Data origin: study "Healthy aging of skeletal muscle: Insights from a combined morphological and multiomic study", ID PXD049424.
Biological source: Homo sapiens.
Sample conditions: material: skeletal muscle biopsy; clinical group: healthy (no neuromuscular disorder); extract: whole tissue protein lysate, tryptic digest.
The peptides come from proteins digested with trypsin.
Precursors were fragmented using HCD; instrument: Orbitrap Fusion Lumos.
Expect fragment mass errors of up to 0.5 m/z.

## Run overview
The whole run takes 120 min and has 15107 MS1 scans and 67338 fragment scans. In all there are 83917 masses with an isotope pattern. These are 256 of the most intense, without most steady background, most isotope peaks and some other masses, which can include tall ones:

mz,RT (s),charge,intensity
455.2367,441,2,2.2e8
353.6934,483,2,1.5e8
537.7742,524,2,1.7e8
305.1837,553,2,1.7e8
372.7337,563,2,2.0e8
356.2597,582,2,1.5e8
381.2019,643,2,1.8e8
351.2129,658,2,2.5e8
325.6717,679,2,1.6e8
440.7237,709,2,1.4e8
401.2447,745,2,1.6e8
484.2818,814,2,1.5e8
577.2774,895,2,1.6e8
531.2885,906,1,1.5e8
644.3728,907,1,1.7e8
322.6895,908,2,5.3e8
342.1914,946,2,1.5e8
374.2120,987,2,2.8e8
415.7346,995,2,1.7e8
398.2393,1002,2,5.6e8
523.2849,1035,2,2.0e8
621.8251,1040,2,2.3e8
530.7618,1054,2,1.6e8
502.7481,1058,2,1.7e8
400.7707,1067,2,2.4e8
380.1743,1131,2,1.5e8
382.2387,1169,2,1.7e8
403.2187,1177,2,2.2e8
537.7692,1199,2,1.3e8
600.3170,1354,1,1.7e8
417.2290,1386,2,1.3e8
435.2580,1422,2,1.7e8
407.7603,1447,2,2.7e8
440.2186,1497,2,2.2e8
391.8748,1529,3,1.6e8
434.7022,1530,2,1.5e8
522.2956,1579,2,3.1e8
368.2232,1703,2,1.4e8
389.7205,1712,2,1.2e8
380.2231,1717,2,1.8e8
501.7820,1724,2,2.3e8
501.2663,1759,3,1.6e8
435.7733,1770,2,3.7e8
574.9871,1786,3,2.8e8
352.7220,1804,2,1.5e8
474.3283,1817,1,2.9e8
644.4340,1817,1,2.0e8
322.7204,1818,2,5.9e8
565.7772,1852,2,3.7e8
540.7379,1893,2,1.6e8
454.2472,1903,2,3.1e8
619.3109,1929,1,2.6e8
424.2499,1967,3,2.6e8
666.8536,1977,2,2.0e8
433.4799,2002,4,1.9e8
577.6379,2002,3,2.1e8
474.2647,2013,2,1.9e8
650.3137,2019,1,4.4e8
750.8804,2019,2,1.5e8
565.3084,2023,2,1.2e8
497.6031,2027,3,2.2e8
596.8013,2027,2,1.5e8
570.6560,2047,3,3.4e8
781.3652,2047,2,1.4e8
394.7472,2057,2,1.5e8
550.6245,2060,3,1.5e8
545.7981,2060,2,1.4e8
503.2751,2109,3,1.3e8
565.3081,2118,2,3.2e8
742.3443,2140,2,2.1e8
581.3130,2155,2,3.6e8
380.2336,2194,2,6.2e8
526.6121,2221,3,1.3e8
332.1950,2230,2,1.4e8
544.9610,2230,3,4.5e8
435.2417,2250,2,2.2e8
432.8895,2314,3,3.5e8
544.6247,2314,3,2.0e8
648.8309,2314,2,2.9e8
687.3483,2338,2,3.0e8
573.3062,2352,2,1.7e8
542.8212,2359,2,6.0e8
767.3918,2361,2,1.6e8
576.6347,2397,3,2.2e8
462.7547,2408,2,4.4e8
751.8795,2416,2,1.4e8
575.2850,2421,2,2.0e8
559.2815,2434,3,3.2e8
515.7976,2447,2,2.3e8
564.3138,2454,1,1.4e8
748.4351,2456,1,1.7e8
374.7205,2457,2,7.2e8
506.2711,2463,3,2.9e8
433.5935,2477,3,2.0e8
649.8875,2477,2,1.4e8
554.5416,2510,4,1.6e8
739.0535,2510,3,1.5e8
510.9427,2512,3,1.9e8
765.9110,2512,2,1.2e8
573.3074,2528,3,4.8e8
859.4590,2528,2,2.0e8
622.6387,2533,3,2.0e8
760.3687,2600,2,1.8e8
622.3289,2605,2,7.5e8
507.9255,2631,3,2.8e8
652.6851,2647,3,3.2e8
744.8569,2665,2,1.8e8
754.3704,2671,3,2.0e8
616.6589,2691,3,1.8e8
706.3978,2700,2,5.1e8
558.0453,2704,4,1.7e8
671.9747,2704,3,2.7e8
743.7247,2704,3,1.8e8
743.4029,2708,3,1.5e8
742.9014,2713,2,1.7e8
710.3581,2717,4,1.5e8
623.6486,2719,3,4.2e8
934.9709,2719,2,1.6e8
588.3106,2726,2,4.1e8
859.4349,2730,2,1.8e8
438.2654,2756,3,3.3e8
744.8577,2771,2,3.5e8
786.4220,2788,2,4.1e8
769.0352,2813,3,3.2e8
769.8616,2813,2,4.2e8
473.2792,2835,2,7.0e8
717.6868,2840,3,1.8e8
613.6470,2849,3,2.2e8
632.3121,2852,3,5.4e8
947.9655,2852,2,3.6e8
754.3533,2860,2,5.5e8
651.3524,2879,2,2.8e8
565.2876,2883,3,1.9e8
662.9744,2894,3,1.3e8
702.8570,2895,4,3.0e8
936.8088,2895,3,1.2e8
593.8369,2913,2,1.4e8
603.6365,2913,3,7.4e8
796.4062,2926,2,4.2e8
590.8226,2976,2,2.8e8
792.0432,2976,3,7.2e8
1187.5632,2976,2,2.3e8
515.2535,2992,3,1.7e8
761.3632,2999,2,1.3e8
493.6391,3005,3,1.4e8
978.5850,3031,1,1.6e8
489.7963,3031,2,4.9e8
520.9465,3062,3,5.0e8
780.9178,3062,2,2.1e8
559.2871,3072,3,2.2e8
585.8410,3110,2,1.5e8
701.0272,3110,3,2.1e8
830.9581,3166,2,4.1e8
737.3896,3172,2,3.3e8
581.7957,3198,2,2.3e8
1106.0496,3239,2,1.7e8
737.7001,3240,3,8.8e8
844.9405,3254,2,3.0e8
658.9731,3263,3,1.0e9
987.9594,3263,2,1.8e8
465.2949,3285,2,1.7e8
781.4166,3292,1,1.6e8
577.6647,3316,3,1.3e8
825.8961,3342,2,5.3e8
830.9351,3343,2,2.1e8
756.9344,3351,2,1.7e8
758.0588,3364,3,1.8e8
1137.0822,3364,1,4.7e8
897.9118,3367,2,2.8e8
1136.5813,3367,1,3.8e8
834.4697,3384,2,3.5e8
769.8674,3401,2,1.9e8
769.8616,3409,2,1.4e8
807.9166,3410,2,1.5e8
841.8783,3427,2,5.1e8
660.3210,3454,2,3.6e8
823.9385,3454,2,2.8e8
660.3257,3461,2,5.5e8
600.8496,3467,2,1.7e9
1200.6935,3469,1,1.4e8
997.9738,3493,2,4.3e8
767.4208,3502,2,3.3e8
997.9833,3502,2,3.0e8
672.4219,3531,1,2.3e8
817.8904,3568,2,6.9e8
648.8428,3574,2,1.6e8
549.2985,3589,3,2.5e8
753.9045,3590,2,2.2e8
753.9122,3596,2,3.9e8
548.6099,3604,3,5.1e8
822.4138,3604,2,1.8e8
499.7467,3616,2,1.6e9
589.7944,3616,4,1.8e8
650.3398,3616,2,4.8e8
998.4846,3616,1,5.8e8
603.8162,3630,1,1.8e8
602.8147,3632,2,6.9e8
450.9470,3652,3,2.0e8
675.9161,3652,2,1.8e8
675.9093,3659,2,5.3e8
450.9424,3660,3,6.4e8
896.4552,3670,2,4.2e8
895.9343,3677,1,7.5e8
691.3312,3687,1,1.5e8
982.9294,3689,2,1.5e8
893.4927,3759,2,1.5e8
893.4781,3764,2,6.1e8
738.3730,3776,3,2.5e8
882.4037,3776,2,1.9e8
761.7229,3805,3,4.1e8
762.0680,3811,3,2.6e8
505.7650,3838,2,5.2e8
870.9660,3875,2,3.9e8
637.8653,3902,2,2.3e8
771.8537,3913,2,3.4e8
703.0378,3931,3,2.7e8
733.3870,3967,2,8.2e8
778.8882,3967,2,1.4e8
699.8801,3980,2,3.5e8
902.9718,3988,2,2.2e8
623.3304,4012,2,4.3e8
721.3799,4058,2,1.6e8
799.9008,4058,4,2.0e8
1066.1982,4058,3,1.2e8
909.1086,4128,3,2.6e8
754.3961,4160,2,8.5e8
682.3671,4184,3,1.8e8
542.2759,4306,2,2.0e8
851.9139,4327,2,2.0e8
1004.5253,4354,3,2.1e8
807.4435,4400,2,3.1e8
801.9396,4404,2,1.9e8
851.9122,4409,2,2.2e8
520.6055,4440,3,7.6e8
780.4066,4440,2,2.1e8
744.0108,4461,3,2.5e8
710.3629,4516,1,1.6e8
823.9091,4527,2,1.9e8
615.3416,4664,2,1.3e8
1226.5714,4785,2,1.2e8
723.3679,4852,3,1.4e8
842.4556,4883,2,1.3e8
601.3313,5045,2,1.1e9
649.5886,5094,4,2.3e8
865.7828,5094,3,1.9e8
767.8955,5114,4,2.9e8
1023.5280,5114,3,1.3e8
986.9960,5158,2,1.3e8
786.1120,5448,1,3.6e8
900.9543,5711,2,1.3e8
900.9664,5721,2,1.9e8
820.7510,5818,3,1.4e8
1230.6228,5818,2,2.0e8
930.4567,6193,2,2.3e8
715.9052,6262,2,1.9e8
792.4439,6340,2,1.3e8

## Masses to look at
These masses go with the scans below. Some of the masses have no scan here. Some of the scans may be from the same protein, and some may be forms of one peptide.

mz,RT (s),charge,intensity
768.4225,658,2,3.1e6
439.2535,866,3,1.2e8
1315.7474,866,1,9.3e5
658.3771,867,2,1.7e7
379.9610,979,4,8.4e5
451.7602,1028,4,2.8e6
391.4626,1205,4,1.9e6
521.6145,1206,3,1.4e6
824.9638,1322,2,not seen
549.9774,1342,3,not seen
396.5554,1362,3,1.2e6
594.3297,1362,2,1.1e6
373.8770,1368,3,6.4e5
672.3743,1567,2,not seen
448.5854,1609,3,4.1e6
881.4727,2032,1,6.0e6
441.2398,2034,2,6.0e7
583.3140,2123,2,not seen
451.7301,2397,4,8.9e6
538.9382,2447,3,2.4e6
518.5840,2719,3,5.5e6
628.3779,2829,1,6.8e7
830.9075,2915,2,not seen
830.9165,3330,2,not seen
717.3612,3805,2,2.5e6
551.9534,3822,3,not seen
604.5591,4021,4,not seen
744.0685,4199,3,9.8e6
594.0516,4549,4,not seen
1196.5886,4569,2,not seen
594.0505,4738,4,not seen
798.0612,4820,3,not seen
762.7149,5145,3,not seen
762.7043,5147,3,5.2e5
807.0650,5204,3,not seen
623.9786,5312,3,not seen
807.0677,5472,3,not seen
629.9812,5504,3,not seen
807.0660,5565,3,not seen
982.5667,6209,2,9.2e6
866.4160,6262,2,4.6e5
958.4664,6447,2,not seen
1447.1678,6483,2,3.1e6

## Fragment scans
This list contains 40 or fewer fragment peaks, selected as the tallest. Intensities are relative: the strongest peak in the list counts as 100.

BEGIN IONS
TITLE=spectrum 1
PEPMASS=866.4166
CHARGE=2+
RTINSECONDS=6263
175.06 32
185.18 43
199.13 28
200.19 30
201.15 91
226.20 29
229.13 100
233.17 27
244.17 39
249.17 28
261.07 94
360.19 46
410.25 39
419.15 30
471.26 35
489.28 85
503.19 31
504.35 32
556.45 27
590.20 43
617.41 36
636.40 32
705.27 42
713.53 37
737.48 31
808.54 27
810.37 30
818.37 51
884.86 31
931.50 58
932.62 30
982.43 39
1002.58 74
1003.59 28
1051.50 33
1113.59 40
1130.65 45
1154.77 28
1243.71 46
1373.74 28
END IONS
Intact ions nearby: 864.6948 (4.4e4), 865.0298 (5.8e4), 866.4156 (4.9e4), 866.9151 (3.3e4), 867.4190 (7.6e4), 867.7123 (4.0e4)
First choice: DLMELQALIDSHFEA (0.99)
Ions assigned: 201.15 [a2]; 229.13 [b2]; 360.19 [b3]; 471.26 [b4-H2O]; 489.28 [b4]; 503.19 [y4]; 590.20 [y5]; 705.27 [y6]; 818.37 [y7]; 931.50 [y8]; 932.62 [y8 isotope]; 1002.58 [y9]; 1003.59 [y9 isotope]; 1130.65 [y10]; 1243.71 [y11]

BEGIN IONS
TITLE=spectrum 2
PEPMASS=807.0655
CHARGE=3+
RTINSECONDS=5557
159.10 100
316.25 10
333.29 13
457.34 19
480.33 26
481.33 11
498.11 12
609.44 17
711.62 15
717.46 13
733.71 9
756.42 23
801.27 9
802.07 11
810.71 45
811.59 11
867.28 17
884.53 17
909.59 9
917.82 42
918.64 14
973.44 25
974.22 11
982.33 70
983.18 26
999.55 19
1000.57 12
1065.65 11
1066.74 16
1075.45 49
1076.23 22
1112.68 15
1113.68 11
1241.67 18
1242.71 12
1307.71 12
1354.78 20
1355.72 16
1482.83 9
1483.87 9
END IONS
First choice: (+27.99)-ELWETLHQLEIDKFEFGEK (0.65)
Ions assigned: 159.10 [immonium W]; 316.25 [y3-NH3]; 333.29 [y3]; 457.34 [b3]; 480.33 [y4]; 481.33 [y4 isotope]; 609.44 [y5]; 717.46 [y17^3+]; 756.42 [y6]; 801.27 [p-H2O^3+]; 810.71 [y13^2+]; 867.28 [y14^2+]; 884.53 [y7]; 917.82 [y15^2+]; 982.33 [y16^2+]; 999.55 [y8]; 1000.57 [y8 isotope]; 1065.65 [b8]; 1075.45 [y17^2+]; 1112.68 [y9]; 1113.68 [y9 isotope]; 1241.67 [y10]; 1242.71 [y10 isotope]; 1307.71 [b10]; 1354.78 [y11]; 1355.72 [y11 isotope]; 1482.83 [y12]; 1483.87 [y12 isotope]

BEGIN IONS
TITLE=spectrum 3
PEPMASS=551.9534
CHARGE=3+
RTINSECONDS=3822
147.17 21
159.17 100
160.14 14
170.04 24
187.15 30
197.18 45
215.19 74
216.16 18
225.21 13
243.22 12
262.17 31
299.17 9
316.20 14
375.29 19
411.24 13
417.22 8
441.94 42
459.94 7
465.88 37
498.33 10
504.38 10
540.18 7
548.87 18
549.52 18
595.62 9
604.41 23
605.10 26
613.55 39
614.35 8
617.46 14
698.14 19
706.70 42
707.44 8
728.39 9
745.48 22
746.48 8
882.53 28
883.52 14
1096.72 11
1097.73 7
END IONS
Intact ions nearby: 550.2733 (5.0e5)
First choice: ELWETLHQLEIDK (0.99)
Ions assigned: 147.17 [y1]; 159.17 [immonium W]; 215.19 [a2]; 225.21 [b2-H2O]; 243.22 [b2]; 262.17 [y2]; 375.29 [y3]; 411.24 [b3-H2O]; 441.94 [y7^2+]; 498.33 [y8^2+]; 504.38 [y4]; 548.87 [y9^2+]; 604.41 [y10-H2O^2+]; 613.55 [y10^2+]; 617.46 [y5]; 706.70 [y11^2+]; 728.39 [y6-NH3]; 745.48 [y6]; 746.48 [y6 isotope]; 882.53 [y7]; 883.52 [y7 isotope]; 1096.72 [y9]; 1097.73 [y9 isotope]

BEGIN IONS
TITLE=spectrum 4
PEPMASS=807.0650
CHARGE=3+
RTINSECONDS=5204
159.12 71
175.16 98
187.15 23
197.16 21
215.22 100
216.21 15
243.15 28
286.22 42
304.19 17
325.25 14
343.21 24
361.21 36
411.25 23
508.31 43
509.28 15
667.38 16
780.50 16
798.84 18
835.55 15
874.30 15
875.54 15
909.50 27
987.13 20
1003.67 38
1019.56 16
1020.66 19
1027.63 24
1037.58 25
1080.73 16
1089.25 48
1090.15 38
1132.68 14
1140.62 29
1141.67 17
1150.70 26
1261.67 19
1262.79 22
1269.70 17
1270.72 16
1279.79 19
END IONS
First choice: not identified

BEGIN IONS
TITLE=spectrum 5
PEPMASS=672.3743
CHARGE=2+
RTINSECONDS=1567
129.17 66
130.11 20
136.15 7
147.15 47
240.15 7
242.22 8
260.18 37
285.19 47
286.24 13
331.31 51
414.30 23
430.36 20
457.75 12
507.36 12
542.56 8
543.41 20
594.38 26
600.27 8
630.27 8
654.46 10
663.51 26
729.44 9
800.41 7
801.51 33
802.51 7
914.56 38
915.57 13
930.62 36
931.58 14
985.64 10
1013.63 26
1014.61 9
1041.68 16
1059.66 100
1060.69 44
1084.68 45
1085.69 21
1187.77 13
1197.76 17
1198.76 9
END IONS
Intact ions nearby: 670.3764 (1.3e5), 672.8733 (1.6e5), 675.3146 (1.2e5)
First choice: unidentified

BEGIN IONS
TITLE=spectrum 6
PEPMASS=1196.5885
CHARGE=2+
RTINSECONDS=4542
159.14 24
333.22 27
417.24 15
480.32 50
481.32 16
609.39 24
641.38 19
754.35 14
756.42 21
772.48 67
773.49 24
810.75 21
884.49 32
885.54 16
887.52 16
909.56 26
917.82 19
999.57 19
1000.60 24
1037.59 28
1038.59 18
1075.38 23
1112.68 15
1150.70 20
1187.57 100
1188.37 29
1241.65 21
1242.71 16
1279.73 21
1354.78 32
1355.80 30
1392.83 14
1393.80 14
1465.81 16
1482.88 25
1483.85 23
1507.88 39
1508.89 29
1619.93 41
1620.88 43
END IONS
First choice: ELWETLHQ(+0.98)LEIDKFEFGEK (0.50) / ELWETLHQLEIDKFEFGEK isolated at M+1 (0.40)
A deamidated peptide is hard to tell from a heavier isotope of the unmodified one.
Ions assigned, assuming the first: 159.14 [immonium W]; 333.22 [y3]; 480.32 [y4]; 481.32 [y4 isotope]; 609.39 [y5]; 641.38 [b5-H2O]; 754.35 [b6-H2O]; 756.42 [y6]; 772.48 [b6]; 773.49 [b6 isotope]; 884.49 [y7]; 885.54 [y7 isotope]; 909.56 [b7]; 999.57 [y8]; 1038.59 [b8]; 1112.68 [y9]; 1187.57 [p-H2O^2+]; 1241.65 [y10]; 1242.71 [y10 isotope]; 1354.78 [y11]; 1355.80 [y11 isotope]; 1393.80 [b11]; 1465.81 [y12-H2O]; 1483.85 [y12]; 1619.93 [b13-NH3]; 1620.88 [y13]

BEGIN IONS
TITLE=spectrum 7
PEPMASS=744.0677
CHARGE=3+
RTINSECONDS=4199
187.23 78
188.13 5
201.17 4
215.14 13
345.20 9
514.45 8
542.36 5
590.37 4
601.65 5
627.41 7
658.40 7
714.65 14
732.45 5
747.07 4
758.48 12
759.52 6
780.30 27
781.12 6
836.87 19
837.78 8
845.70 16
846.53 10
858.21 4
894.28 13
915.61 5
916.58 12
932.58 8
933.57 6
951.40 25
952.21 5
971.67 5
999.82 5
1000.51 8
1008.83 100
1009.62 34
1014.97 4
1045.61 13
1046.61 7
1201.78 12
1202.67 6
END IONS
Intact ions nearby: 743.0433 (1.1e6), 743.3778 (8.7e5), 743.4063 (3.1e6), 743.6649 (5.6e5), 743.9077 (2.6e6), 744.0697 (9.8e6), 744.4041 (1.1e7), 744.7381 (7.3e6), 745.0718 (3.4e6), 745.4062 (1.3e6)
First choice: unknown

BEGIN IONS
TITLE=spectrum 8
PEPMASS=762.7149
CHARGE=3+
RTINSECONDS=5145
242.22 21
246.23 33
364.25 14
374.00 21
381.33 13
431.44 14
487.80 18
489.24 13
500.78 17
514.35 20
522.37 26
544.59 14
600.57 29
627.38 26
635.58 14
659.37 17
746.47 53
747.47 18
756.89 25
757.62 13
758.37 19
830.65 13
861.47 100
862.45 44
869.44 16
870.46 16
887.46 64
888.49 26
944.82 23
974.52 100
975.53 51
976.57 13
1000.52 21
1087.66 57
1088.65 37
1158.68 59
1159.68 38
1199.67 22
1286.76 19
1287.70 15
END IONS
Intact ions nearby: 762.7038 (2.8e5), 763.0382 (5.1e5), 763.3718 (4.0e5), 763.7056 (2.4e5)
First choice: (+27.99)-QNKDLMELQALIDSHFEAR (0.90)
Ions assigned: 246.23 [y2]; 374.00 [y6^2+]; 431.44 [y7^2+]; 487.80 [y8^2+]; 500.78 [b8^2+]; 514.35 [b4]; 522.37 [y4]; 544.59 [y9^2+]; 600.57 [b10^2+]; 627.38 [b5]; 659.37 [y5]; 746.47 [y6]; 747.47 [y6 isotope]; 756.89 [p-H2O^3+]; 758.37 [b6]; 830.65 [y14^2+]; 861.47 [y7]; 862.45 [y7 isotope]; 869.44 [b7-H2O]; 887.46 [b7]; 888.49 [b7 isotope]; 944.82 [y16^2+]; 974.52 [y8]; 975.53 [y8 isotope]; 1000.52 [b8]; 1087.66 [y9]; 1088.65 [y9 isotope]; 1158.68 [y10]; 1159.68 [y10 isotope]; 1199.67 [b10]; 1286.76 [y11]; 1287.70 [y11 isotope]

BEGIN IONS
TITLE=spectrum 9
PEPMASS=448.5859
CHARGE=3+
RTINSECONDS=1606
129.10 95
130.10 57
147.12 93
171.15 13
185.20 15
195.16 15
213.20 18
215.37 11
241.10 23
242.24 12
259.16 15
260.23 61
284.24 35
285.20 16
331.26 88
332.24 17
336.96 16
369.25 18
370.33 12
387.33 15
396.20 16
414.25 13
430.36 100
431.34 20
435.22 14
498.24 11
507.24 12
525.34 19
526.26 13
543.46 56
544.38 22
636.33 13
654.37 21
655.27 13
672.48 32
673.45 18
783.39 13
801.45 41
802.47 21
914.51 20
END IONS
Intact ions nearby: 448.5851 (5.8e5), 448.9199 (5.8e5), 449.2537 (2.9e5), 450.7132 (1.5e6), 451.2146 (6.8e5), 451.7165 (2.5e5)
First choice: K(+27.99)KEEEELVALK (0.50) / (+27.99)-KKEEEELVALK (0.30) / KK(+27.99)EEEELVALK (0.10)
Localization is not certain.
Ions assigned, assuming the first: 129.10 [a1 or y1-H2O]; 147.12 [y1]; 260.23 [y2]; 331.26 [y3]; 336.96 [y6^2+ or b5^2+]; 396.20 [b3-H2O]; 414.25 [b3]; 430.36 [y4]; 431.34 [y4 isotope]; 507.24 [b8^2+]; 525.34 [b4-H2O]; 543.46 [y5]; 544.38 [y5 isotope]; 654.37 [b5-H2O]; 672.48 [y6]; 673.45 [y6 isotope]; 783.39 [b6-H2O]; 801.45 [b6 or y7]; 914.51 [b7]

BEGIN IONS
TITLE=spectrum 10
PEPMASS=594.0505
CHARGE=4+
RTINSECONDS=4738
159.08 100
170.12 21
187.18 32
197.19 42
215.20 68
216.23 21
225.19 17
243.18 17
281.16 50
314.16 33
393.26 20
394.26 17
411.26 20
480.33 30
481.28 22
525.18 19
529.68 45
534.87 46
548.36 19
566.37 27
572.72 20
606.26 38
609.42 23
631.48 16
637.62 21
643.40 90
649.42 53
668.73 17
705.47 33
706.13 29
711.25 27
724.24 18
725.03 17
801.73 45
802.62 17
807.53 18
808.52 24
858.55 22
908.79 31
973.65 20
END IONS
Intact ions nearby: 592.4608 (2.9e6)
First choice: ELWETLHQLEID(-18.01)KFEFGEK (0.20) / ELWETLHQLE(-18.01)IDKFEFGEK (0.10)
Localization is not certain.
Ions assigned, assuming the first: 159.08 [immonium W]; 215.20 [a2]; 225.19 [b2-H2O]; 243.18 [b2]; 411.26 [b3-H2O]; 480.33 [y4]; 534.87 [y13^3+]; 606.26 [y15^3+]; 609.42 [y5]; 649.42 [y16^3+]; 668.73 [y11^2+]; 711.25 [y17^3+]; 801.73 [y13^2+]; 908.79 [y15^2+]

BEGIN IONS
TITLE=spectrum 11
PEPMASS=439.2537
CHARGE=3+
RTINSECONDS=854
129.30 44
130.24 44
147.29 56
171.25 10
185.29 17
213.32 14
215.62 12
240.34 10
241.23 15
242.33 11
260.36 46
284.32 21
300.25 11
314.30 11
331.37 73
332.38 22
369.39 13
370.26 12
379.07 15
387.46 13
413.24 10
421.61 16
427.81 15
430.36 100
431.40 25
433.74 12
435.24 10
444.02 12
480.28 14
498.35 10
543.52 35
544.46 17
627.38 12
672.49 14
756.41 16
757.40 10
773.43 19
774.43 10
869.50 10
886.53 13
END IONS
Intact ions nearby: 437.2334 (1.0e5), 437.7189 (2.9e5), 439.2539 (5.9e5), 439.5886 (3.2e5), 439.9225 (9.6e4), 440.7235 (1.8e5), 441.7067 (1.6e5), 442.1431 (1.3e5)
First choice: KKEEEELVALK (0.99)
Ions assigned: 129.30 [b2^2+]; 147.29 [y1]; 240.34 [b2-NH3]; 260.36 [y2]; 331.37 [y3]; 369.39 [b3-NH3]; 387.46 [b6^2+]; 430.36 [y4]; 431.40 [y4 isotope]; 444.02 [b7^2+]; 498.35 [b4-NH3]; 543.52 [y5]; 672.49 [y6]; 773.43 [b6]; 774.43 [b6 isotope]; 886.53 [b7]

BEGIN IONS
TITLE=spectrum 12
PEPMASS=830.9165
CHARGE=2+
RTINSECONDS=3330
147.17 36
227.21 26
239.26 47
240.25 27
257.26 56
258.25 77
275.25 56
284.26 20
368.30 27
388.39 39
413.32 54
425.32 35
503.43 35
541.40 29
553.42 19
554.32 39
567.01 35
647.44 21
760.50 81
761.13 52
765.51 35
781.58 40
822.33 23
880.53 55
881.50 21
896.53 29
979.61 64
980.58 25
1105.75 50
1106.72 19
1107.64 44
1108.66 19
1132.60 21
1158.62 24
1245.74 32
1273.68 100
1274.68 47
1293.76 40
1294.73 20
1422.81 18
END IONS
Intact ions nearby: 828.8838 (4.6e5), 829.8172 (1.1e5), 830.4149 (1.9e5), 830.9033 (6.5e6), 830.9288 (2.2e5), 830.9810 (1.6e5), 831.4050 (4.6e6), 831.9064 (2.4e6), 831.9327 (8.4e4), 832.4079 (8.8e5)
First choice: (+27.99)-IPEGEKVDFDDIQK (0.90)
Ions assigned: 147.17 [y1]; 239.26 [b2]; 257.26 [y2-H2O]; 258.25 [y2-NH3]; 275.25 [y2]; 368.30 [b3]; 388.39 [y3]; 425.32 [b4]; 503.43 [y4]; 554.32 [b5]; 647.44 [y11^2+]; 760.50 [y13^2+]; 765.51 [y6]; 781.58 [b7]; 822.33 [p-H2O^2+]; 880.53 [y7]; 881.50 [y7 isotope]; 896.53 [b8]; 979.61 [y8]; 980.58 [y8 isotope]; 1107.64 [y9]; 1108.66 [y9 isotope]; 1158.62 [b10]; 1273.68 [b11]; 1274.68 [b11 isotope]; 1293.76 [y11]; 1294.73 [y11 isotope]; 1422.81 [y12]

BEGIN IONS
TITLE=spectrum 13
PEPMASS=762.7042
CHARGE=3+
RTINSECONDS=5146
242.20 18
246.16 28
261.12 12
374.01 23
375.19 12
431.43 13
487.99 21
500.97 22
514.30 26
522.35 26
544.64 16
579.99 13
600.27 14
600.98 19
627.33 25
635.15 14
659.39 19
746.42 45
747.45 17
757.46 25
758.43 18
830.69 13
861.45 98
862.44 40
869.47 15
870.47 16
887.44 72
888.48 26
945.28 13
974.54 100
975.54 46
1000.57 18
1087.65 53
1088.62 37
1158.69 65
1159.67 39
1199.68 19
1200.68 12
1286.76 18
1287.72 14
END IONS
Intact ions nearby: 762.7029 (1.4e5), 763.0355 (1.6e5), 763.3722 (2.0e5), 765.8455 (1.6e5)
Same precursor as scan 8 and at about the same time. Recurring here: that scan's y7^2+, y8, y8^2+, y9, y9^2+, y10, y11 and y14^2+.
First choice: (+27.99)-QNKDLMELQALIDSHFEAR (0.90)
Ions assigned: 246.16 [y2]; 374.01 [y6^2+]; 431.43 [y7^2+]; 487.99 [y8^2+]; 500.97 [b8^2+]; 514.30 [b4]; 522.35 [y4]; 544.64 [y9^2+]; 579.99 [y10^2+]; 600.27 [b10^2+]; 627.33 [b5]; 659.39 [y5]; 746.42 [y6]; 747.45 [y6 isotope]; 830.69 [y14^2+]; 861.45 [y7]; 862.44 [y7 isotope]; 869.47 [b7-H2O]; 870.47 [b7-NH3]; 887.44 [b7]; 888.48 [b7 isotope]; 974.54 [y8]; 975.54 [y8 isotope]; 1000.57 [b8]; 1087.65 [y9]; 1088.62 [y9 isotope]; 1158.69 [y10]; 1159.67 [y10 isotope]; 1199.68 [b10]; 1200.68 [b10 isotope]; 1286.76 [y11]; 1287.72 [y11 isotope]

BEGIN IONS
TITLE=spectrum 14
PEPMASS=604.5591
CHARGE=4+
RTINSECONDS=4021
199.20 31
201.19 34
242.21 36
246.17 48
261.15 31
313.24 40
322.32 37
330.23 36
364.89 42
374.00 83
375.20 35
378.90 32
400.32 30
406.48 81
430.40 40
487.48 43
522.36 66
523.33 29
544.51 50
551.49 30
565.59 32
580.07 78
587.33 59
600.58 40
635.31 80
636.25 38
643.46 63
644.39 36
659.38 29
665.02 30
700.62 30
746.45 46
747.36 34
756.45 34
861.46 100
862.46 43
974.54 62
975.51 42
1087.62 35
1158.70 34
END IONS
Compared with scan 8, the neutral mass is about 129.08 Da heavier. Recurring here: that scan's y5, y6, y6^2+, y7, y8, y9, y9^2+ and y10. Moved by the same mass, divided by the ion's charge: that scan's b4 to 643.46 (b5 here), b5 to 756.45 (b6 here), b8^2+ to 565.59 (b9^2+ here), b10^2+ to 665.02 (b11^2+ here).
First choice: RQN(+0.98)KDLMELQALIDSHFEAR (0.50) / RQ(+0.98)NKDLMELQALIDSHFEAR (0.35) / R(+0.98)QNKDLMELQALIDSHFEAR (0.10)
Localization is not certain.
Ions assigned, assuming the first: 246.17 [y2]; 322.32 [b5^2+]; 330.23 [y5^2+]; 374.00 [y6^2+]; 378.90 [b6^2+]; 400.32 [b3]; 522.36 [y4]; 523.33 [y4 isotope]; 544.51 [y9^2+]; 551.49 [b14-H2O^3+]; 565.59 [b9^2+]; 580.07 [y10^2+]; 643.46 [b5]; 659.38 [y5]; 665.02 [b11^2+]; 700.62 [y12^2+]; 746.45 [y6]; 756.45 [b6]; 861.46 [y7]; 862.46 [y7 isotope]; 974.54 [y8]; 975.51 [y8 isotope]; 1087.62 [y9]; 1158.70 [y10]

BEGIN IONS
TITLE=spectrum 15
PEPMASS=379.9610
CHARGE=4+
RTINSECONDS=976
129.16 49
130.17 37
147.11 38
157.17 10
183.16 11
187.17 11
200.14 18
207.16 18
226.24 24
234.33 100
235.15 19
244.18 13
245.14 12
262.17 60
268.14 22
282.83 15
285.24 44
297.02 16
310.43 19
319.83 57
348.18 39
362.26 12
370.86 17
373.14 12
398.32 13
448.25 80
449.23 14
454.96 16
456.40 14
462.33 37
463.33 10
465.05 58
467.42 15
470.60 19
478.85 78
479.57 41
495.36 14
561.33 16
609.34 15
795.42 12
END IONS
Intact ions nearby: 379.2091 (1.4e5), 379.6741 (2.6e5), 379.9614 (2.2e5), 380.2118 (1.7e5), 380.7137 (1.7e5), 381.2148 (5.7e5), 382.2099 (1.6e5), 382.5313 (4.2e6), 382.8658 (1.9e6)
First choice: RKPLNID(-18.01)HLGEDK (0.85)
Ions assigned: 129.16 [a1 or y1-H2O]; 147.11 [y1]; 244.18 [y2-H2O]; 262.17 [y2]; 285.24 [b2]; 319.83 [b8^3+]; 398.32 [y7^2+]; 448.25 [y4]; 449.23 [y4 isotope]; 454.96 [y8^2+]; 478.85 [b8^2+]; 495.36 [b4]; 561.33 [y5]; 609.34 [b5]; 795.42 [y7]

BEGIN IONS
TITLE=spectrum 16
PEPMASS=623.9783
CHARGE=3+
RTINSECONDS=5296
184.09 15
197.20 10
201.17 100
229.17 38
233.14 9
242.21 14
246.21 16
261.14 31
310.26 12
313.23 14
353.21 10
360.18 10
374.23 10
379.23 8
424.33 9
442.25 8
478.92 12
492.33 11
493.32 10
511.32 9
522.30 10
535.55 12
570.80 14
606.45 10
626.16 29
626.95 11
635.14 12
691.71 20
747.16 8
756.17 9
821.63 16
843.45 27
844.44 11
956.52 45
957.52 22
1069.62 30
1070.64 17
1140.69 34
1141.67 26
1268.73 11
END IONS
Against scan 1, this peptide measures about 138.09 Da heavier. Recurring here: scan 1's b2 and b3. Shifted by that mass: that scan's y6 to 843.45 (y7 here), y7 to 956.52 (y8 here), y8 to 1069.62 (y9 here), y9 to 1140.69 (y10 here), y10 to 1268.73 (y11 here).
First choice: DLMELQALID(-18.01)SHFEAR (0.65) / DLMELQALIDS(-18.01)HFEAR (0.20)
Localization is not certain.
Ions assigned, assuming the first: 201.17 [a2]; 229.17 [b2]; 246.21 [y2]; 360.18 [b3]; 478.92 [y8^2+]; 522.30 [y4]; 535.55 [y9^2+]; 570.80 [y10^2+]; 606.45 [b11^2+]; 635.14 [y11^2+]; 691.71 [y12^2+]; 747.16 [y13-H2O^2+]; 756.17 [y13^2+]; 821.63 [y14^2+]; 843.45 [y7]; 844.44 [y7 isotope]; 956.52 [y8]; 957.52 [y8 isotope]; 1069.62 [y9]; 1070.64 [y9 isotope]; 1140.69 [y10]; 1141.67 [y10 isotope]; 1268.73 [y11]

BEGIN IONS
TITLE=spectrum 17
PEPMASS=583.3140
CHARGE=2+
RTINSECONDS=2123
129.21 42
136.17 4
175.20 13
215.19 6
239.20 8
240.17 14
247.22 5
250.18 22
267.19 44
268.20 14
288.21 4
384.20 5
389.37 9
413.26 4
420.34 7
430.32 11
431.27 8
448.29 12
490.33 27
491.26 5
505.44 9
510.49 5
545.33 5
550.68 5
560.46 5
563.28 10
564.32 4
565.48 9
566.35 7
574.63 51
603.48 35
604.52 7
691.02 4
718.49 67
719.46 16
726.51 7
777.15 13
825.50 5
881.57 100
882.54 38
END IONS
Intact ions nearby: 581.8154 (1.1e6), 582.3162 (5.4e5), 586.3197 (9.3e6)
First choice: (+27.99)-QKYDITTLR (0.85)
Ions assigned: 129.21 [a1]; 136.17 [immonium Y]; 175.20 [y1]; 267.19 [b2-H2O]; 288.21 [y2]; 389.37 [y3]; 420.34 [a3]; 430.32 [b3-H2O]; 448.29 [b3]; 490.33 [y4]; 491.26 [y4 isotope]; 505.44 [y8^2+]; 545.33 [b4-H2O]; 563.28 [b4]; 564.32 [b4 isotope]; 574.63 [p-H2O^2+]; 603.48 [y5]; 604.52 [y5 isotope]; 718.49 [y6]; 719.46 [y6 isotope]; 881.57 [y7]; 882.54 [y7 isotope]

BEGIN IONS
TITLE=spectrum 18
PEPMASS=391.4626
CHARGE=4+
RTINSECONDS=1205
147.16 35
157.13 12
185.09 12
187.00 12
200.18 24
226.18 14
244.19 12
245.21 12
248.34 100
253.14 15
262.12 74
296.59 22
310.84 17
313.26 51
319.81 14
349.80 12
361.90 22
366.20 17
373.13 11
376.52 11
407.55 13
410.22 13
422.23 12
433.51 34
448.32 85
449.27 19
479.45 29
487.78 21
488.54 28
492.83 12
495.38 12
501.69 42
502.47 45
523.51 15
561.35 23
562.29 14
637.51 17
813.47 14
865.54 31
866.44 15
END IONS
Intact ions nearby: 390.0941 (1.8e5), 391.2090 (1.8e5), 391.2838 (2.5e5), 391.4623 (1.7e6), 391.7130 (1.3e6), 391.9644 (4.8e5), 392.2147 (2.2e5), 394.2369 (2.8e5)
Against scan 15, this peptide measures about 46.01 Da heavier. The peaks in common include scan 15's y1, y2, y4 and y5. Shifted by that mass, divided by the ion's charge: scan 15's b8^2+ to 501.69.
First choice: (+27.99)-RKPLNIDHLGEDK (0.85)
Ions assigned: 147.16 [y1]; 157.13 [a1 or b2^2+]; 185.09 [b1]; 244.19 [y2-H2O]; 245.21 [y2-NH3]; 262.12 [y2]; 313.26 [b2]; 349.80 [y6^2+]; 407.55 [y7^2+]; 410.22 [b3]; 433.51 [b7^2+]; 448.32 [y4]; 449.27 [y4 isotope]; 492.83 [b8-H2O^2+]; 495.38 [a4]; 501.69 [b8^2+]; 523.51 [b4]; 561.35 [y5]; 637.51 [b5]; 813.47 [y7]; 865.54 [b7]; 866.44 [b7 isotope]

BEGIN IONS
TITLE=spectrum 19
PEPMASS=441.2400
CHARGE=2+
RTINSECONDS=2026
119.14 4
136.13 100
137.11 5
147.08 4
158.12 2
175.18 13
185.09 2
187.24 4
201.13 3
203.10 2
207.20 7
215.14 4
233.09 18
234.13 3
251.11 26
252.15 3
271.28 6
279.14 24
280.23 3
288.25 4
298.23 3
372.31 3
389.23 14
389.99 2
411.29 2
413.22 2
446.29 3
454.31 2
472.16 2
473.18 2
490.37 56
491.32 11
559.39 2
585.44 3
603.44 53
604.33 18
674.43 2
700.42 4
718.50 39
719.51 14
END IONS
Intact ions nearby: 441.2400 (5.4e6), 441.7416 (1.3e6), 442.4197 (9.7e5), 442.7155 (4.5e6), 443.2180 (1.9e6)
Compared with scan 17, the neutral mass is about 284.15 Da lighter. Recurring here: that scan's y1, y2, y3, y4, y5 and y6. Shifted by that mass: that scan's b4 to 279.14 (b2 here).
First choice: YDITTLR (0.99)
Ions assigned: 158.12 [y1-NH3]; 175.18 [y1]; 251.11 [a2]; 271.28 [y2-NH3]; 279.14 [b2]; 288.25 [y2]; 372.31 [y3-NH3]; 389.23 [y3]; 490.37 [y4]; 491.32 [y4 isotope]; 585.44 [y5-H2O]; 603.44 [y5]; 604.33 [y5 isotope]; 700.42 [y6-H2O]; 718.50 [y6]; 719.51 [y6 isotope]

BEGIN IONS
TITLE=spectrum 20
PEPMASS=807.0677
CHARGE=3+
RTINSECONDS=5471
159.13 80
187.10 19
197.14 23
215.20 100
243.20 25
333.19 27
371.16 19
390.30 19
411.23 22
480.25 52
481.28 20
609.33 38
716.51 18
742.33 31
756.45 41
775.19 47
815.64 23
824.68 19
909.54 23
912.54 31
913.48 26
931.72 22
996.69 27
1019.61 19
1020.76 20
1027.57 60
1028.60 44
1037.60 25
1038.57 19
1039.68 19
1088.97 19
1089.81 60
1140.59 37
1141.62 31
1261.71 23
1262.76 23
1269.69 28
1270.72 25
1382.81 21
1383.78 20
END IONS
Compared with scan 3, this peptide measures about 765.34 Da heavier. The peaks in common include scan 3's b2. Shifted by that mass: scan 3's y1 to 912.54 (y7 here), y2 to 1027.57 (y8 here), y3 to 1140.59 (y9 here), y4 to 1269.69 (y10 here), y5 to 1382.81 (y11 here).
First choice: ELWETLHQLEIDK(+27.99)FEFGEK (0.90)
Ions assigned: 159.13 [immonium W]; 215.20 [a2]; 243.20 [b2]; 333.19 [y3]; 411.23 [b3-H2O]; 480.25 [y4]; 481.28 [y4 isotope]; 609.33 [y5]; 756.45 [y6]; 815.64 [y13-H2O^2+]; 824.68 [y13^2+]; 909.54 [b7]; 912.54 [y7]; 931.72 [y15^2+]; 1019.61 [b8-H2O]; 1027.57 [y8]; 1028.60 [y8 isotope]; 1037.60 [b8]; 1038.57 [b8 isotope]; 1088.97 [y17^2+]; 1140.59 [y9]; 1141.62 [y9 isotope]; 1261.71 [b10-H2O]; 1262.76 [b10-H2O isotope]; 1269.69 [y10]; 1270.72 [y10 isotope]; 1382.81 [y11]; 1383.78 [y11 isotope]

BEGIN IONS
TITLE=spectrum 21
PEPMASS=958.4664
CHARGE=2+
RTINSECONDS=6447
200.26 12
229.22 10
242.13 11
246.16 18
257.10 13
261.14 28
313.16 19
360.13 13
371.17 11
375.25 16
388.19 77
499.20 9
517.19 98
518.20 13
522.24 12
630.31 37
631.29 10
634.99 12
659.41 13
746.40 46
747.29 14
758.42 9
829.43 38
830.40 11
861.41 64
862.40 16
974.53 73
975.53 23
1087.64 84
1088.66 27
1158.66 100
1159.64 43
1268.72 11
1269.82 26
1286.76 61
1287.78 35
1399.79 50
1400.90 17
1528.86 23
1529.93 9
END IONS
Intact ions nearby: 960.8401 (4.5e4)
Compared with scan 13, the neutral mass is about 370.17 Da lighter. Shared peaks include that scan's y4, y5, y6, y7, y8, y9, y10 and y11. Shifted by that mass: that scan's b5 to 257.10 (b2 here), b7 to 517.19 (b4 here), b8 to 630.31 (b5 here), b10 to 829.43 (b7 here).
First choice: (+27.99)-DLMELQALIDSHFEAR (0.90)
Ions assigned: 229.22 [a2 or y2-NH3]; 246.16 [y2]; 257.10 [b2]; 360.13 [a3]; 371.17 [b3-NH3]; 375.25 [y3]; 388.19 [b3]; 499.20 [b4-H2O]; 517.19 [b4]; 518.20 [b4 isotope]; 522.24 [y4]; 630.31 [b5]; 631.29 [b5 isotope]; 634.99 [y11-H2O^2+]; 659.41 [y5]; 746.40 [y6]; 747.29 [y6 isotope]; 758.42 [b6]; 829.43 [b7]; 830.40 [b7 isotope]; 861.41 [y7]; 862.40 [y7 isotope]; 974.53 [y8]; 975.53 [y8 isotope]; 1087.64 [y9]; 1088.66 [y9 isotope]; 1158.66 [y10]; 1159.64 [y10 isotope]; 1268.72 [y11-H2O]; 1286.76 [y11]; 1287.78 [y11 isotope]; 1399.79 [y12]; 1400.90 [y12 isotope]; 1528.86 [y13]; 1529.93 [y13 isotope]

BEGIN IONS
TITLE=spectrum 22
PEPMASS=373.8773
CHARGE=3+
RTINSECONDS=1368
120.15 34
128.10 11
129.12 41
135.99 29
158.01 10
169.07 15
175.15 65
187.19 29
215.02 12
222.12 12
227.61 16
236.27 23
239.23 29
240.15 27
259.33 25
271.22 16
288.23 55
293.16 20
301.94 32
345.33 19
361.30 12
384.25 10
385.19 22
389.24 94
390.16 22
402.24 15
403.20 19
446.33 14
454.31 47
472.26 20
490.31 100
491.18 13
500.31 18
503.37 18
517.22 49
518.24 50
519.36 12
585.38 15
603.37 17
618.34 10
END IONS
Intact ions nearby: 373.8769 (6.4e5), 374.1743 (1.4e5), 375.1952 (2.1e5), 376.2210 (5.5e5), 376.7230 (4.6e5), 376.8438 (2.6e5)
Compared with scan 17, the neutral mass is about 46.00 Da lighter. Recurring here: scan 17's y1, y2, y3, y4 and y5. Moved by the same mass: scan 17's b4 to 517.22.
First choice: QKYD(-18.01)ITTLR (0.65) / QKYDIT(-18.01)TLR (0.05)
Localization is not certain.
Ions assigned, assuming the first: 129.12 [b2^2+]; 135.99 [immonium Y]; 175.15 [y1]; 259.33 [b4^2+]; 271.22 [y2-NH3]; 288.23 [y2]; 389.24 [y3]; 390.16 [y3 isotope]; 402.24 [b3-H2O]; 403.20 [b3-NH3]; 490.31 [y4]; 491.18 [y4 isotope]; 517.22 [b4]; 603.37 [y5]

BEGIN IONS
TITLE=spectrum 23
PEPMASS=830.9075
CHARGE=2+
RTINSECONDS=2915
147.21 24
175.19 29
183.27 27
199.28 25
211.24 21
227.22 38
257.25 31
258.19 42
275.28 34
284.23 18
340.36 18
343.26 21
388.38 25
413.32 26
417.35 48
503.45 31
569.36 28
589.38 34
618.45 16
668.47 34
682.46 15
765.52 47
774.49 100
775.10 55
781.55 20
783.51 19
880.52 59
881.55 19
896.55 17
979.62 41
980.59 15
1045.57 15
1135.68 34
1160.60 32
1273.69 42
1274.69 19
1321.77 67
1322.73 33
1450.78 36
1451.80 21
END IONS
The same precursor as scan 12, but 7 min earlier. A modification may sit on another residue here, which would move the fragments between the two sites. The peaks in common include that scan's b11, y1, y2, y3, y4, y6, y7 and y8.
First choice: IPEGEK(+27.99)VDFDDIQK (0.85)
Ions assigned: 147.21 [y1]; 183.27 [a2]; 211.24 [b2]; 257.25 [y2-H2O]; 275.28 [y2]; 340.36 [b3]; 388.38 [y3]; 503.45 [y4]; 618.45 [y5]; 682.46 [b6]; 765.52 [y6]; 774.49 [y13^2+]; 781.55 [b7]; 880.52 [y7]; 881.55 [y7 isotope]; 896.55 [b8]; 979.62 [y8]; 980.59 [y8 isotope]; 1135.68 [y9]; 1273.69 [b11]; 1274.69 [b11 isotope]; 1321.77 [y11]; 1322.73 [y11 isotope]; 1450.78 [y12]; 1451.80 [y12 isotope]

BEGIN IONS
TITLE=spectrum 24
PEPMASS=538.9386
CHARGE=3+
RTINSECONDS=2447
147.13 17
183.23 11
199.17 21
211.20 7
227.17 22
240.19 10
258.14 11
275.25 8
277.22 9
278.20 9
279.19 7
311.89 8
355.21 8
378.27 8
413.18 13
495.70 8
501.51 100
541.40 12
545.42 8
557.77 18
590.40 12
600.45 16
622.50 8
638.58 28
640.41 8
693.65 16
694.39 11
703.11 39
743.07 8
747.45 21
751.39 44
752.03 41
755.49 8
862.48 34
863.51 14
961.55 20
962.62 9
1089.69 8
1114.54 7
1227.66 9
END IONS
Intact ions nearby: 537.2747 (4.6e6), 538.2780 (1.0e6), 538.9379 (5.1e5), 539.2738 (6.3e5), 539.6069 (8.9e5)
First choice: IPEGEKVDFDD(-18.01)IQK (0.45) / IPEGEKVDFD(-18.01)DIQK (0.45)
Localization is not certain.
Ions assigned, assuming the first: 147.13 [y1]; 183.23 [a2]; 199.17 [b4^2+]; 211.20 [b2]; 258.14 [y2-NH3]; 275.25 [y2]; 501.51 [y13^3+]; 545.42 [y9^2+]; 600.45 [y5]; 638.58 [y11^2+]; 703.11 [y12^2+]; 747.45 [y6]; 751.39 [y13^2+]; 862.48 [y7]; 863.51 [y7 isotope]; 961.55 [y8]; 962.62 [y8 isotope]; 1089.69 [y9]; 1227.66 [b11]

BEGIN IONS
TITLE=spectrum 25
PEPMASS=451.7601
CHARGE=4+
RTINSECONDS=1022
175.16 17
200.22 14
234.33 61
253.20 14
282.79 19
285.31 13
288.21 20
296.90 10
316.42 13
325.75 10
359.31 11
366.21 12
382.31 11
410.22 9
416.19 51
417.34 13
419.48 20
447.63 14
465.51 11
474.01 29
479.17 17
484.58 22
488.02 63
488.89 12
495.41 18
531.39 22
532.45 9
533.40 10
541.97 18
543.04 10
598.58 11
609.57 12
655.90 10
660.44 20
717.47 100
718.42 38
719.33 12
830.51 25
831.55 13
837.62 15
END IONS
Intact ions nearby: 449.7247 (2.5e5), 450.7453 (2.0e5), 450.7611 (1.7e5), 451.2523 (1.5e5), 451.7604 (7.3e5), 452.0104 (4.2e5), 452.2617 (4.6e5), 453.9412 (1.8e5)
Compared with scan 15, this peptide measures about 287.20 Da heavier. Recurring here: scan 15's b2, b4 and b5. Moved by the same mass, divided by the ion's charge: scan 15's y7^2+ to 541.97 (y9^2+ here), y8^2+ to 598.58 (y10^2+ here).
First choice: RKPLNIDHLGEDKLR (0.99)
Ions assigned: 175.16 [y1]; 285.31 [b2]; 288.21 [y2]; 359.31 [y6^2+]; 382.31 [b3]; 416.19 [y7^2+ or y3]; 419.48 [b7^2+]; 447.63 [p-H2O^4+]; 484.58 [y8^2+]; 488.02 [b8^2+]; 495.41 [b4]; 531.39 [y4]; 532.45 [y4 isotope]; 541.97 [y9^2+]; 598.58 [y10^2+]; 609.57 [b5]; 660.44 [y5]; 717.47 [y6]; 718.42 [y6 isotope]; 830.51 [y7]; 831.55 [y7 isotope]; 837.62 [b7]

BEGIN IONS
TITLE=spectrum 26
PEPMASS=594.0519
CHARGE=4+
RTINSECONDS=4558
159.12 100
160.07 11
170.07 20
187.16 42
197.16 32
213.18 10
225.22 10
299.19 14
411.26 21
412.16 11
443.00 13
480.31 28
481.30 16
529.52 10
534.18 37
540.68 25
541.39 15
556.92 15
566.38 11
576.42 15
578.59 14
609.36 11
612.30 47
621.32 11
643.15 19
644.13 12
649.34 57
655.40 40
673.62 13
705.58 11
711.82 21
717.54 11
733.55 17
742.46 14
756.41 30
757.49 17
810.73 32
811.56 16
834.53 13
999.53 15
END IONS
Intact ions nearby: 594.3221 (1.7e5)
First choice: ELWET(-18.01)LHQLEIDKFEFGEK (0.35) / ELWETLHQLE(-18.01)IDKFEFGEK (0.25) / ELWE(-18.01)TLHQLEIDKFEFGEK (0.15) / E(-18.01)LWETLHQLEIDKFEFGEK (0.05)
Localization is not certain.
Ions assigned, assuming the first: 159.12 [immonium W]; 225.22 [b2-H2O]; 411.26 [b3-H2O]; 443.00 [y7^2+]; 480.31 [y4]; 556.92 [y9^2+]; 578.59 [y14^3+]; 609.36 [y5]; 621.32 [y10^2+]; 649.34 [y16^3+]; 756.41 [y6]; 757.49 [y6 isotope]; 810.73 [y13^2+]; 999.53 [y8]

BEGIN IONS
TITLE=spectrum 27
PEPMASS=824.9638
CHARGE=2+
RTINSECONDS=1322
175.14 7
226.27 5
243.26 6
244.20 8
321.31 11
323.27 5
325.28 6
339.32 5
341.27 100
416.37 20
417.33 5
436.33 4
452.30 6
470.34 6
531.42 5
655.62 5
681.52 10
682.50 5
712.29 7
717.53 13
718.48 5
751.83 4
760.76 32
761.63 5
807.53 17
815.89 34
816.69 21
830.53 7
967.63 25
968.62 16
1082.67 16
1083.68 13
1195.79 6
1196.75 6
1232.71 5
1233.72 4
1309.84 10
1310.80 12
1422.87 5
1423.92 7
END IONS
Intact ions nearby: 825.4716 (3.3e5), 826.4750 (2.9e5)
First choice: KPLNIDHLGEDKLR isolated at M+1 (0.98)
Ions assigned: 175.14 [y1]; 226.27 [b2]; 321.31 [b3-H2O]; 339.32 [b3]; 416.37 [y3]; 417.33 [y3 isotope]; 436.33 [b4-NH3]; 531.42 [y4]; 655.62 [y11^2+]; 681.52 [b6]; 682.50 [b6 isotope]; 717.53 [y6]; 718.48 [y6 isotope]; 760.76 [y13^2+]; 815.89 [p-H2O^2+]; 830.53 [y7]; 967.63 [y8]; 968.62 [y8 isotope]; 1082.67 [y9]; 1083.68 [y9 isotope]; 1195.79 [y10]; 1196.75 [y10 isotope]; 1232.71 [b11]; 1233.72 [b11 isotope]; 1309.84 [y11]; 1422.87 [y12]

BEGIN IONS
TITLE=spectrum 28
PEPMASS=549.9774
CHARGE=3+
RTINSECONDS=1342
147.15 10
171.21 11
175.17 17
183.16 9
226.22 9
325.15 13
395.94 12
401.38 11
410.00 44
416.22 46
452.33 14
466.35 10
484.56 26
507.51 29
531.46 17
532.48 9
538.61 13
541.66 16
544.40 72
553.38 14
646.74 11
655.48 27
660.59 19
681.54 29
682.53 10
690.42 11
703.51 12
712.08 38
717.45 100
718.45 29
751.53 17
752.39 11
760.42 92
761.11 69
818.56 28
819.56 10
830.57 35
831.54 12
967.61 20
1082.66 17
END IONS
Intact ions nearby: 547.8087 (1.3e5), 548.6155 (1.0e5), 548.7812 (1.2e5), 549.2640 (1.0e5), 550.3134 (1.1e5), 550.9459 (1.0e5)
Compared with scan 25, this peptide measures about 156.10 Da lighter. Shared peaks include scan 25's y1, y4, y5, y6, y7 and y8^2+. Shifted by that mass, divided by the ion's charge: that scan's b3 to 226.22 (b2 here), b8^2+ to 410.00 (b7^2+ here).
First choice: KPLNIDHLGEDKLR (0.99)
Ions assigned: 175.17 [y1]; 226.22 [b2]; 410.00 [b7^2+]; 416.22 [y7^2+ or y3]; 466.35 [b8^2+]; 484.56 [y8^2+]; 507.51 [y13^3+]; 531.46 [y4]; 544.40 [p-H2O^3+]; 655.48 [y11^2+]; 660.59 [y5]; 712.08 [y12^2+]; 717.45 [y6]; 718.45 [y6 isotope]; 751.53 [y13-H2O^2+]; 760.42 [y13^2+]; 818.56 [b7]; 819.56 [b7 isotope]; 830.57 [y7]; 831.54 [y7 isotope]; 967.61 [y8]; 1082.66 [y9]

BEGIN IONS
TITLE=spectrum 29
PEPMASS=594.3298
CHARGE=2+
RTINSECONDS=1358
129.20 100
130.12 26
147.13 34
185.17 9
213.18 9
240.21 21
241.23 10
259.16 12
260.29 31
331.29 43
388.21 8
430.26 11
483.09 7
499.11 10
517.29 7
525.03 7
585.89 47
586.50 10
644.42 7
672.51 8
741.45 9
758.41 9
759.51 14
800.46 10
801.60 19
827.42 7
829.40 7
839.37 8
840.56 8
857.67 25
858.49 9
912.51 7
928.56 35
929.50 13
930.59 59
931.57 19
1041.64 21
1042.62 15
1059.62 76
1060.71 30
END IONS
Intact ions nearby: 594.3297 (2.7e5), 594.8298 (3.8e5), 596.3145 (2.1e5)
Against scan 11, the neutral mass is about 128.09 Da lighter. Recurring here: scan 11's y1, y2, y3, y4 and y6. Shifted by that mass: that scan's b7 to 758.41 (b6 here).
First choice: KEEEELVALK (0.99)
Ions assigned: 129.20 [y1-H2O]; 147.13 [y1]; 240.21 [b2-H2O]; 260.29 [y2]; 331.29 [y3]; 430.26 [y4]; 672.51 [y6]; 741.45 [b6-NH3]; 758.41 [b6]; 801.60 [y7]; 829.40 [a7]; 912.51 [y8-H2O]; 928.56 [b8]; 929.50 [b8 isotope]; 930.59 [y8]; 931.57 [y8 isotope]; 1041.64 [b9]; 1059.62 [y9]; 1060.71 [y9 isotope]

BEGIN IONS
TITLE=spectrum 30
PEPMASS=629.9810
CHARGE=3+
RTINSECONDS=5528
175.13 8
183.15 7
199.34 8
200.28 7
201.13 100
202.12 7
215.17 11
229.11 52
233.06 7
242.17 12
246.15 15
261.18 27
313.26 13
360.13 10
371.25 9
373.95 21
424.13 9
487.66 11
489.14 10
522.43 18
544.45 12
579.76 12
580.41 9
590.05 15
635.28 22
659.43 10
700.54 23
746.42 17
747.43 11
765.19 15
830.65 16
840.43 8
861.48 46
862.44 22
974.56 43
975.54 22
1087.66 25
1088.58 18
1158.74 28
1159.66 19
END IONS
Relative to scan 21, the neutral mass is about 28.00 Da lighter. Recurring here: that scan's y2, y4, y5, y6, y7, y8, y9 and y10. Shifted by that mass: scan 21's b2 to 229.11, b3 to 360.13, b4 to 489.14.
First choice: DLMELQALIDSHFEAR (0.99)
Ions assigned: 175.13 [y1]; 201.13 [a2]; 229.11 [b2]; 246.15 [y2]; 360.13 [b3]; 373.95 [y6^2+]; 487.66 [y8^2+]; 489.14 [b4]; 522.43 [y4]; 544.45 [y9^2+]; 579.76 [y10^2+]; 659.43 [y5]; 700.54 [y12^2+]; 746.42 [y6]; 765.19 [y13^2+]; 830.65 [y14^2+]; 861.48 [y7]; 862.44 [y7 isotope]; 974.56 [y8]; 975.54 [y8 isotope]; 1087.66 [y9]; 1088.58 [y9 isotope]; 1158.74 [y10]; 1159.66 [y10 isotope]

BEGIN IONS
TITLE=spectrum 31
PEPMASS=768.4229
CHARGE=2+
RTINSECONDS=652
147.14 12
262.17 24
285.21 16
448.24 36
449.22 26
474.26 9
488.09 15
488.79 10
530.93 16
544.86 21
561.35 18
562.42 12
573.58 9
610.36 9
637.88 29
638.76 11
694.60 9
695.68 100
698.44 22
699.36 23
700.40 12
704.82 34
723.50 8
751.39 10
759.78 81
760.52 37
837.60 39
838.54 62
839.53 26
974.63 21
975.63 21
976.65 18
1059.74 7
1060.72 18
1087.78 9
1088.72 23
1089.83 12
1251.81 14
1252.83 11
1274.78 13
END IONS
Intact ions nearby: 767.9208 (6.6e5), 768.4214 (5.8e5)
Relative to scan 15, this peptide measures about 19.02 Da heavier. Shared peaks include that scan's b2, y1, y2, y4 and y5.
First choice: RKPLN(+0.98)IDHLGEDK (0.90)
Ions assigned: 147.14 [y1]; 262.17 [y2]; 285.21 [b2]; 448.24 [y4]; 544.86 [b9^2+]; 561.35 [y5]; 573.58 [b10^2+]; 610.36 [b5]; 637.88 [b11^2+]; 695.68 [b12^2+]; 698.44 [y6]; 723.50 [b6]; 759.78 [p-H2O^2+]; 838.54 [b7]; 839.53 [b7 isotope]; 975.63 [b8]; 1060.72 [a9]; 1088.72 [b9]; 1089.83 [b9 isotope]; 1251.81 [y11]; 1252.83 [y11 isotope]; 1274.78 [b11]

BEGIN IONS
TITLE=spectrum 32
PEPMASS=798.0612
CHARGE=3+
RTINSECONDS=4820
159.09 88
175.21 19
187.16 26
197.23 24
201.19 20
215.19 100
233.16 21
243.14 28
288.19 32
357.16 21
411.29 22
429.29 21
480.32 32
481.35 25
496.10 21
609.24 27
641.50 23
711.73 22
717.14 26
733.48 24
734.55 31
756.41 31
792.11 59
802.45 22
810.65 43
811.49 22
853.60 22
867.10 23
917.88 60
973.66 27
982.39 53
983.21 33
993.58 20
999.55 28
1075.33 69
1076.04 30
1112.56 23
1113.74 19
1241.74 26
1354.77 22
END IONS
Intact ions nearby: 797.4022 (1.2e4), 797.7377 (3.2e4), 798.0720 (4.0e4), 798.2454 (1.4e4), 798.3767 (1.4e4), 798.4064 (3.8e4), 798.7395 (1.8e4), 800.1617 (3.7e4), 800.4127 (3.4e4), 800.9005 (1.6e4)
Compared with scan 20, this peptide measures about 27.02 Da lighter. Recurring here: scan 20's b2, y4, y5 and y6. Shifted by that mass, divided by the ion's charge: scan 20's y15^2+ to 917.88, y17^2+ to 1075.33.
First choice: ELWETLHQ(+0.98)LEIDKFEFGEK (0.80) / ELWETLHQLEIDKFEFGEK isolated at M+1 (0.10)
A deamidated peptide is hard to tell from a heavier isotope of the unmodified one.
Ions assigned, assuming the first: 159.09 [immonium W]; 215.19 [a2]; 243.14 [b2]; 411.29 [b3-H2O]; 429.29 [b3]; 480.32 [y4]; 609.24 [y5]; 733.48 [y12-H2O^2+]; 756.41 [y6]; 792.11 [p-H2O^3+]; 917.88 [y15^2+]; 973.66 [y16-H2O^2+]; 982.39 [y16^2+]; 999.55 [y8]; 1075.33 [y17^2+]; 1112.56 [y9]; 1113.74 [y9 isotope]; 1241.74 [y10]; 1354.77 [y11]

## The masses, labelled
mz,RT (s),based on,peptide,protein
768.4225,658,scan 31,RKPLN(+0.98)IDHLGEDK,TNNT3
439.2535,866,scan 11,KKEEEELVALK,TNNT3 (or a close relative)
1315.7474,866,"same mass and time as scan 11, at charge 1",KKEEEELVALK,TNNT3 (or a close relative)
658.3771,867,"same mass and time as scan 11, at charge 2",KKEEEELVALK,TNNT3 (or a close relative)
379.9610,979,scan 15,RKPLNID(-18.01)HLGEDK,TNNT3
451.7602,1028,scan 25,RKPLNIDHLGEDKLR,TNNT3
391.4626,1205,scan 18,(+27.99)-RKPLNIDHLGEDK,TNNT3
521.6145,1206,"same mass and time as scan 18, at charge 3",(+27.99)-RKPLNIDHLGEDK,TNNT3
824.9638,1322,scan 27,KPLNIDHLGEDKLR isolated at M+1,TNNT3
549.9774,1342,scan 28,KPLNIDHLGEDKLR,TNNT3
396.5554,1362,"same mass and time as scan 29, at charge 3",KEEEELVALK,TNNT3 (or a close relative)
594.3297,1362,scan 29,KEEEELVALK,TNNT3 (or a close relative)
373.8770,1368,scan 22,QKYD(-18.01)ITTLR (uncertain),"TNNT3, if the peptide is right"
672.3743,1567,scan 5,unknown,-
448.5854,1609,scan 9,K(+27.99)KEEEELVALK (site uncertain),TNNT3 (or a close relative)
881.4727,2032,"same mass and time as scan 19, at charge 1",YDITTLR,TNNT3
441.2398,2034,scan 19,YDITTLR,TNNT3
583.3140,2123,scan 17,(+27.99)-QKYDITTLR,TNNT3
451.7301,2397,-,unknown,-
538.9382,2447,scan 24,IPEGEKVDFDD(-18.01)IQK (site uncertain),TNNT3
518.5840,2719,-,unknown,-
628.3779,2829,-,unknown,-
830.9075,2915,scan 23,IPEGEK(+27.99)VDFDDIQK,TNNT3
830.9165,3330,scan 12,(+27.99)-IPEGEKVDFDDIQK,TNNT3
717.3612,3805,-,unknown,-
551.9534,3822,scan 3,ELWETLHQLEIDK,TNNT3
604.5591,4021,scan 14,RQN(+0.98)KDLMELQALIDSHFEAR (site uncertain),TNNT3
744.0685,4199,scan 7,unknown,-
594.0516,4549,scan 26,ELWET(-18.01)LHQLEIDKFEFGEK (site uncertain),TNNT3
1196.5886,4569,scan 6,ELWETLHQ(+0.98)LEIDKFEFGEK (uncertain),TNNT3
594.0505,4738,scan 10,ELWETLHQLEID(-18.01)KFEFGEK (only a guess),"TNNT3, if the peptide is right"
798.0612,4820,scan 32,ELWETLHQ(+0.98)LEIDKFEFGEK (uncertain),TNNT3
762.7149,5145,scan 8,(+27.99)-QNKDLMELQALIDSHFEAR,TNNT3
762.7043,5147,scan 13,(+27.99)-QNKDLMELQALIDSHFEAR,TNNT3
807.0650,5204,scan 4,unknown,-
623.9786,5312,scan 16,DLMELQALID(-18.01)SHFEAR (site uncertain),TNNT3
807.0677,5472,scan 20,ELWETLHQLEIDK(+27.99)FEFGEK,TNNT3
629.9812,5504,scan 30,DLMELQALIDSHFEAR,TNNT3
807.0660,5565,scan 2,(+27.99)-ELWETLHQLEIDKFEFGEK (uncertain),"TNNT3, if the peptide is right"
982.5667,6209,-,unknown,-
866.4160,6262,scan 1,DLMELQALIDSHFEA,TNNT3
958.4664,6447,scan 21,(+27.99)-DLMELQALIDSHFEAR,TNNT3
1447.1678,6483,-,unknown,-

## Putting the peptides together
- Scans 1, 3, 6, 8, 9, 11, 12, 13, 14, 15, 16, 17, 18, 19, 20, 21, 23, 24, 25, 26, 27, 28, 29, 30, 31 and 32: 14 peptides of Troponin T, fast skeletal muscle (TNNT3, P45378). These scans cover residues 59-72, 74-104, 194-208, 213-231 and 235-243 of its 269 residues. 2 of the peptides could also come from a close relative. Scans 2, 10 and 22 may belong here too.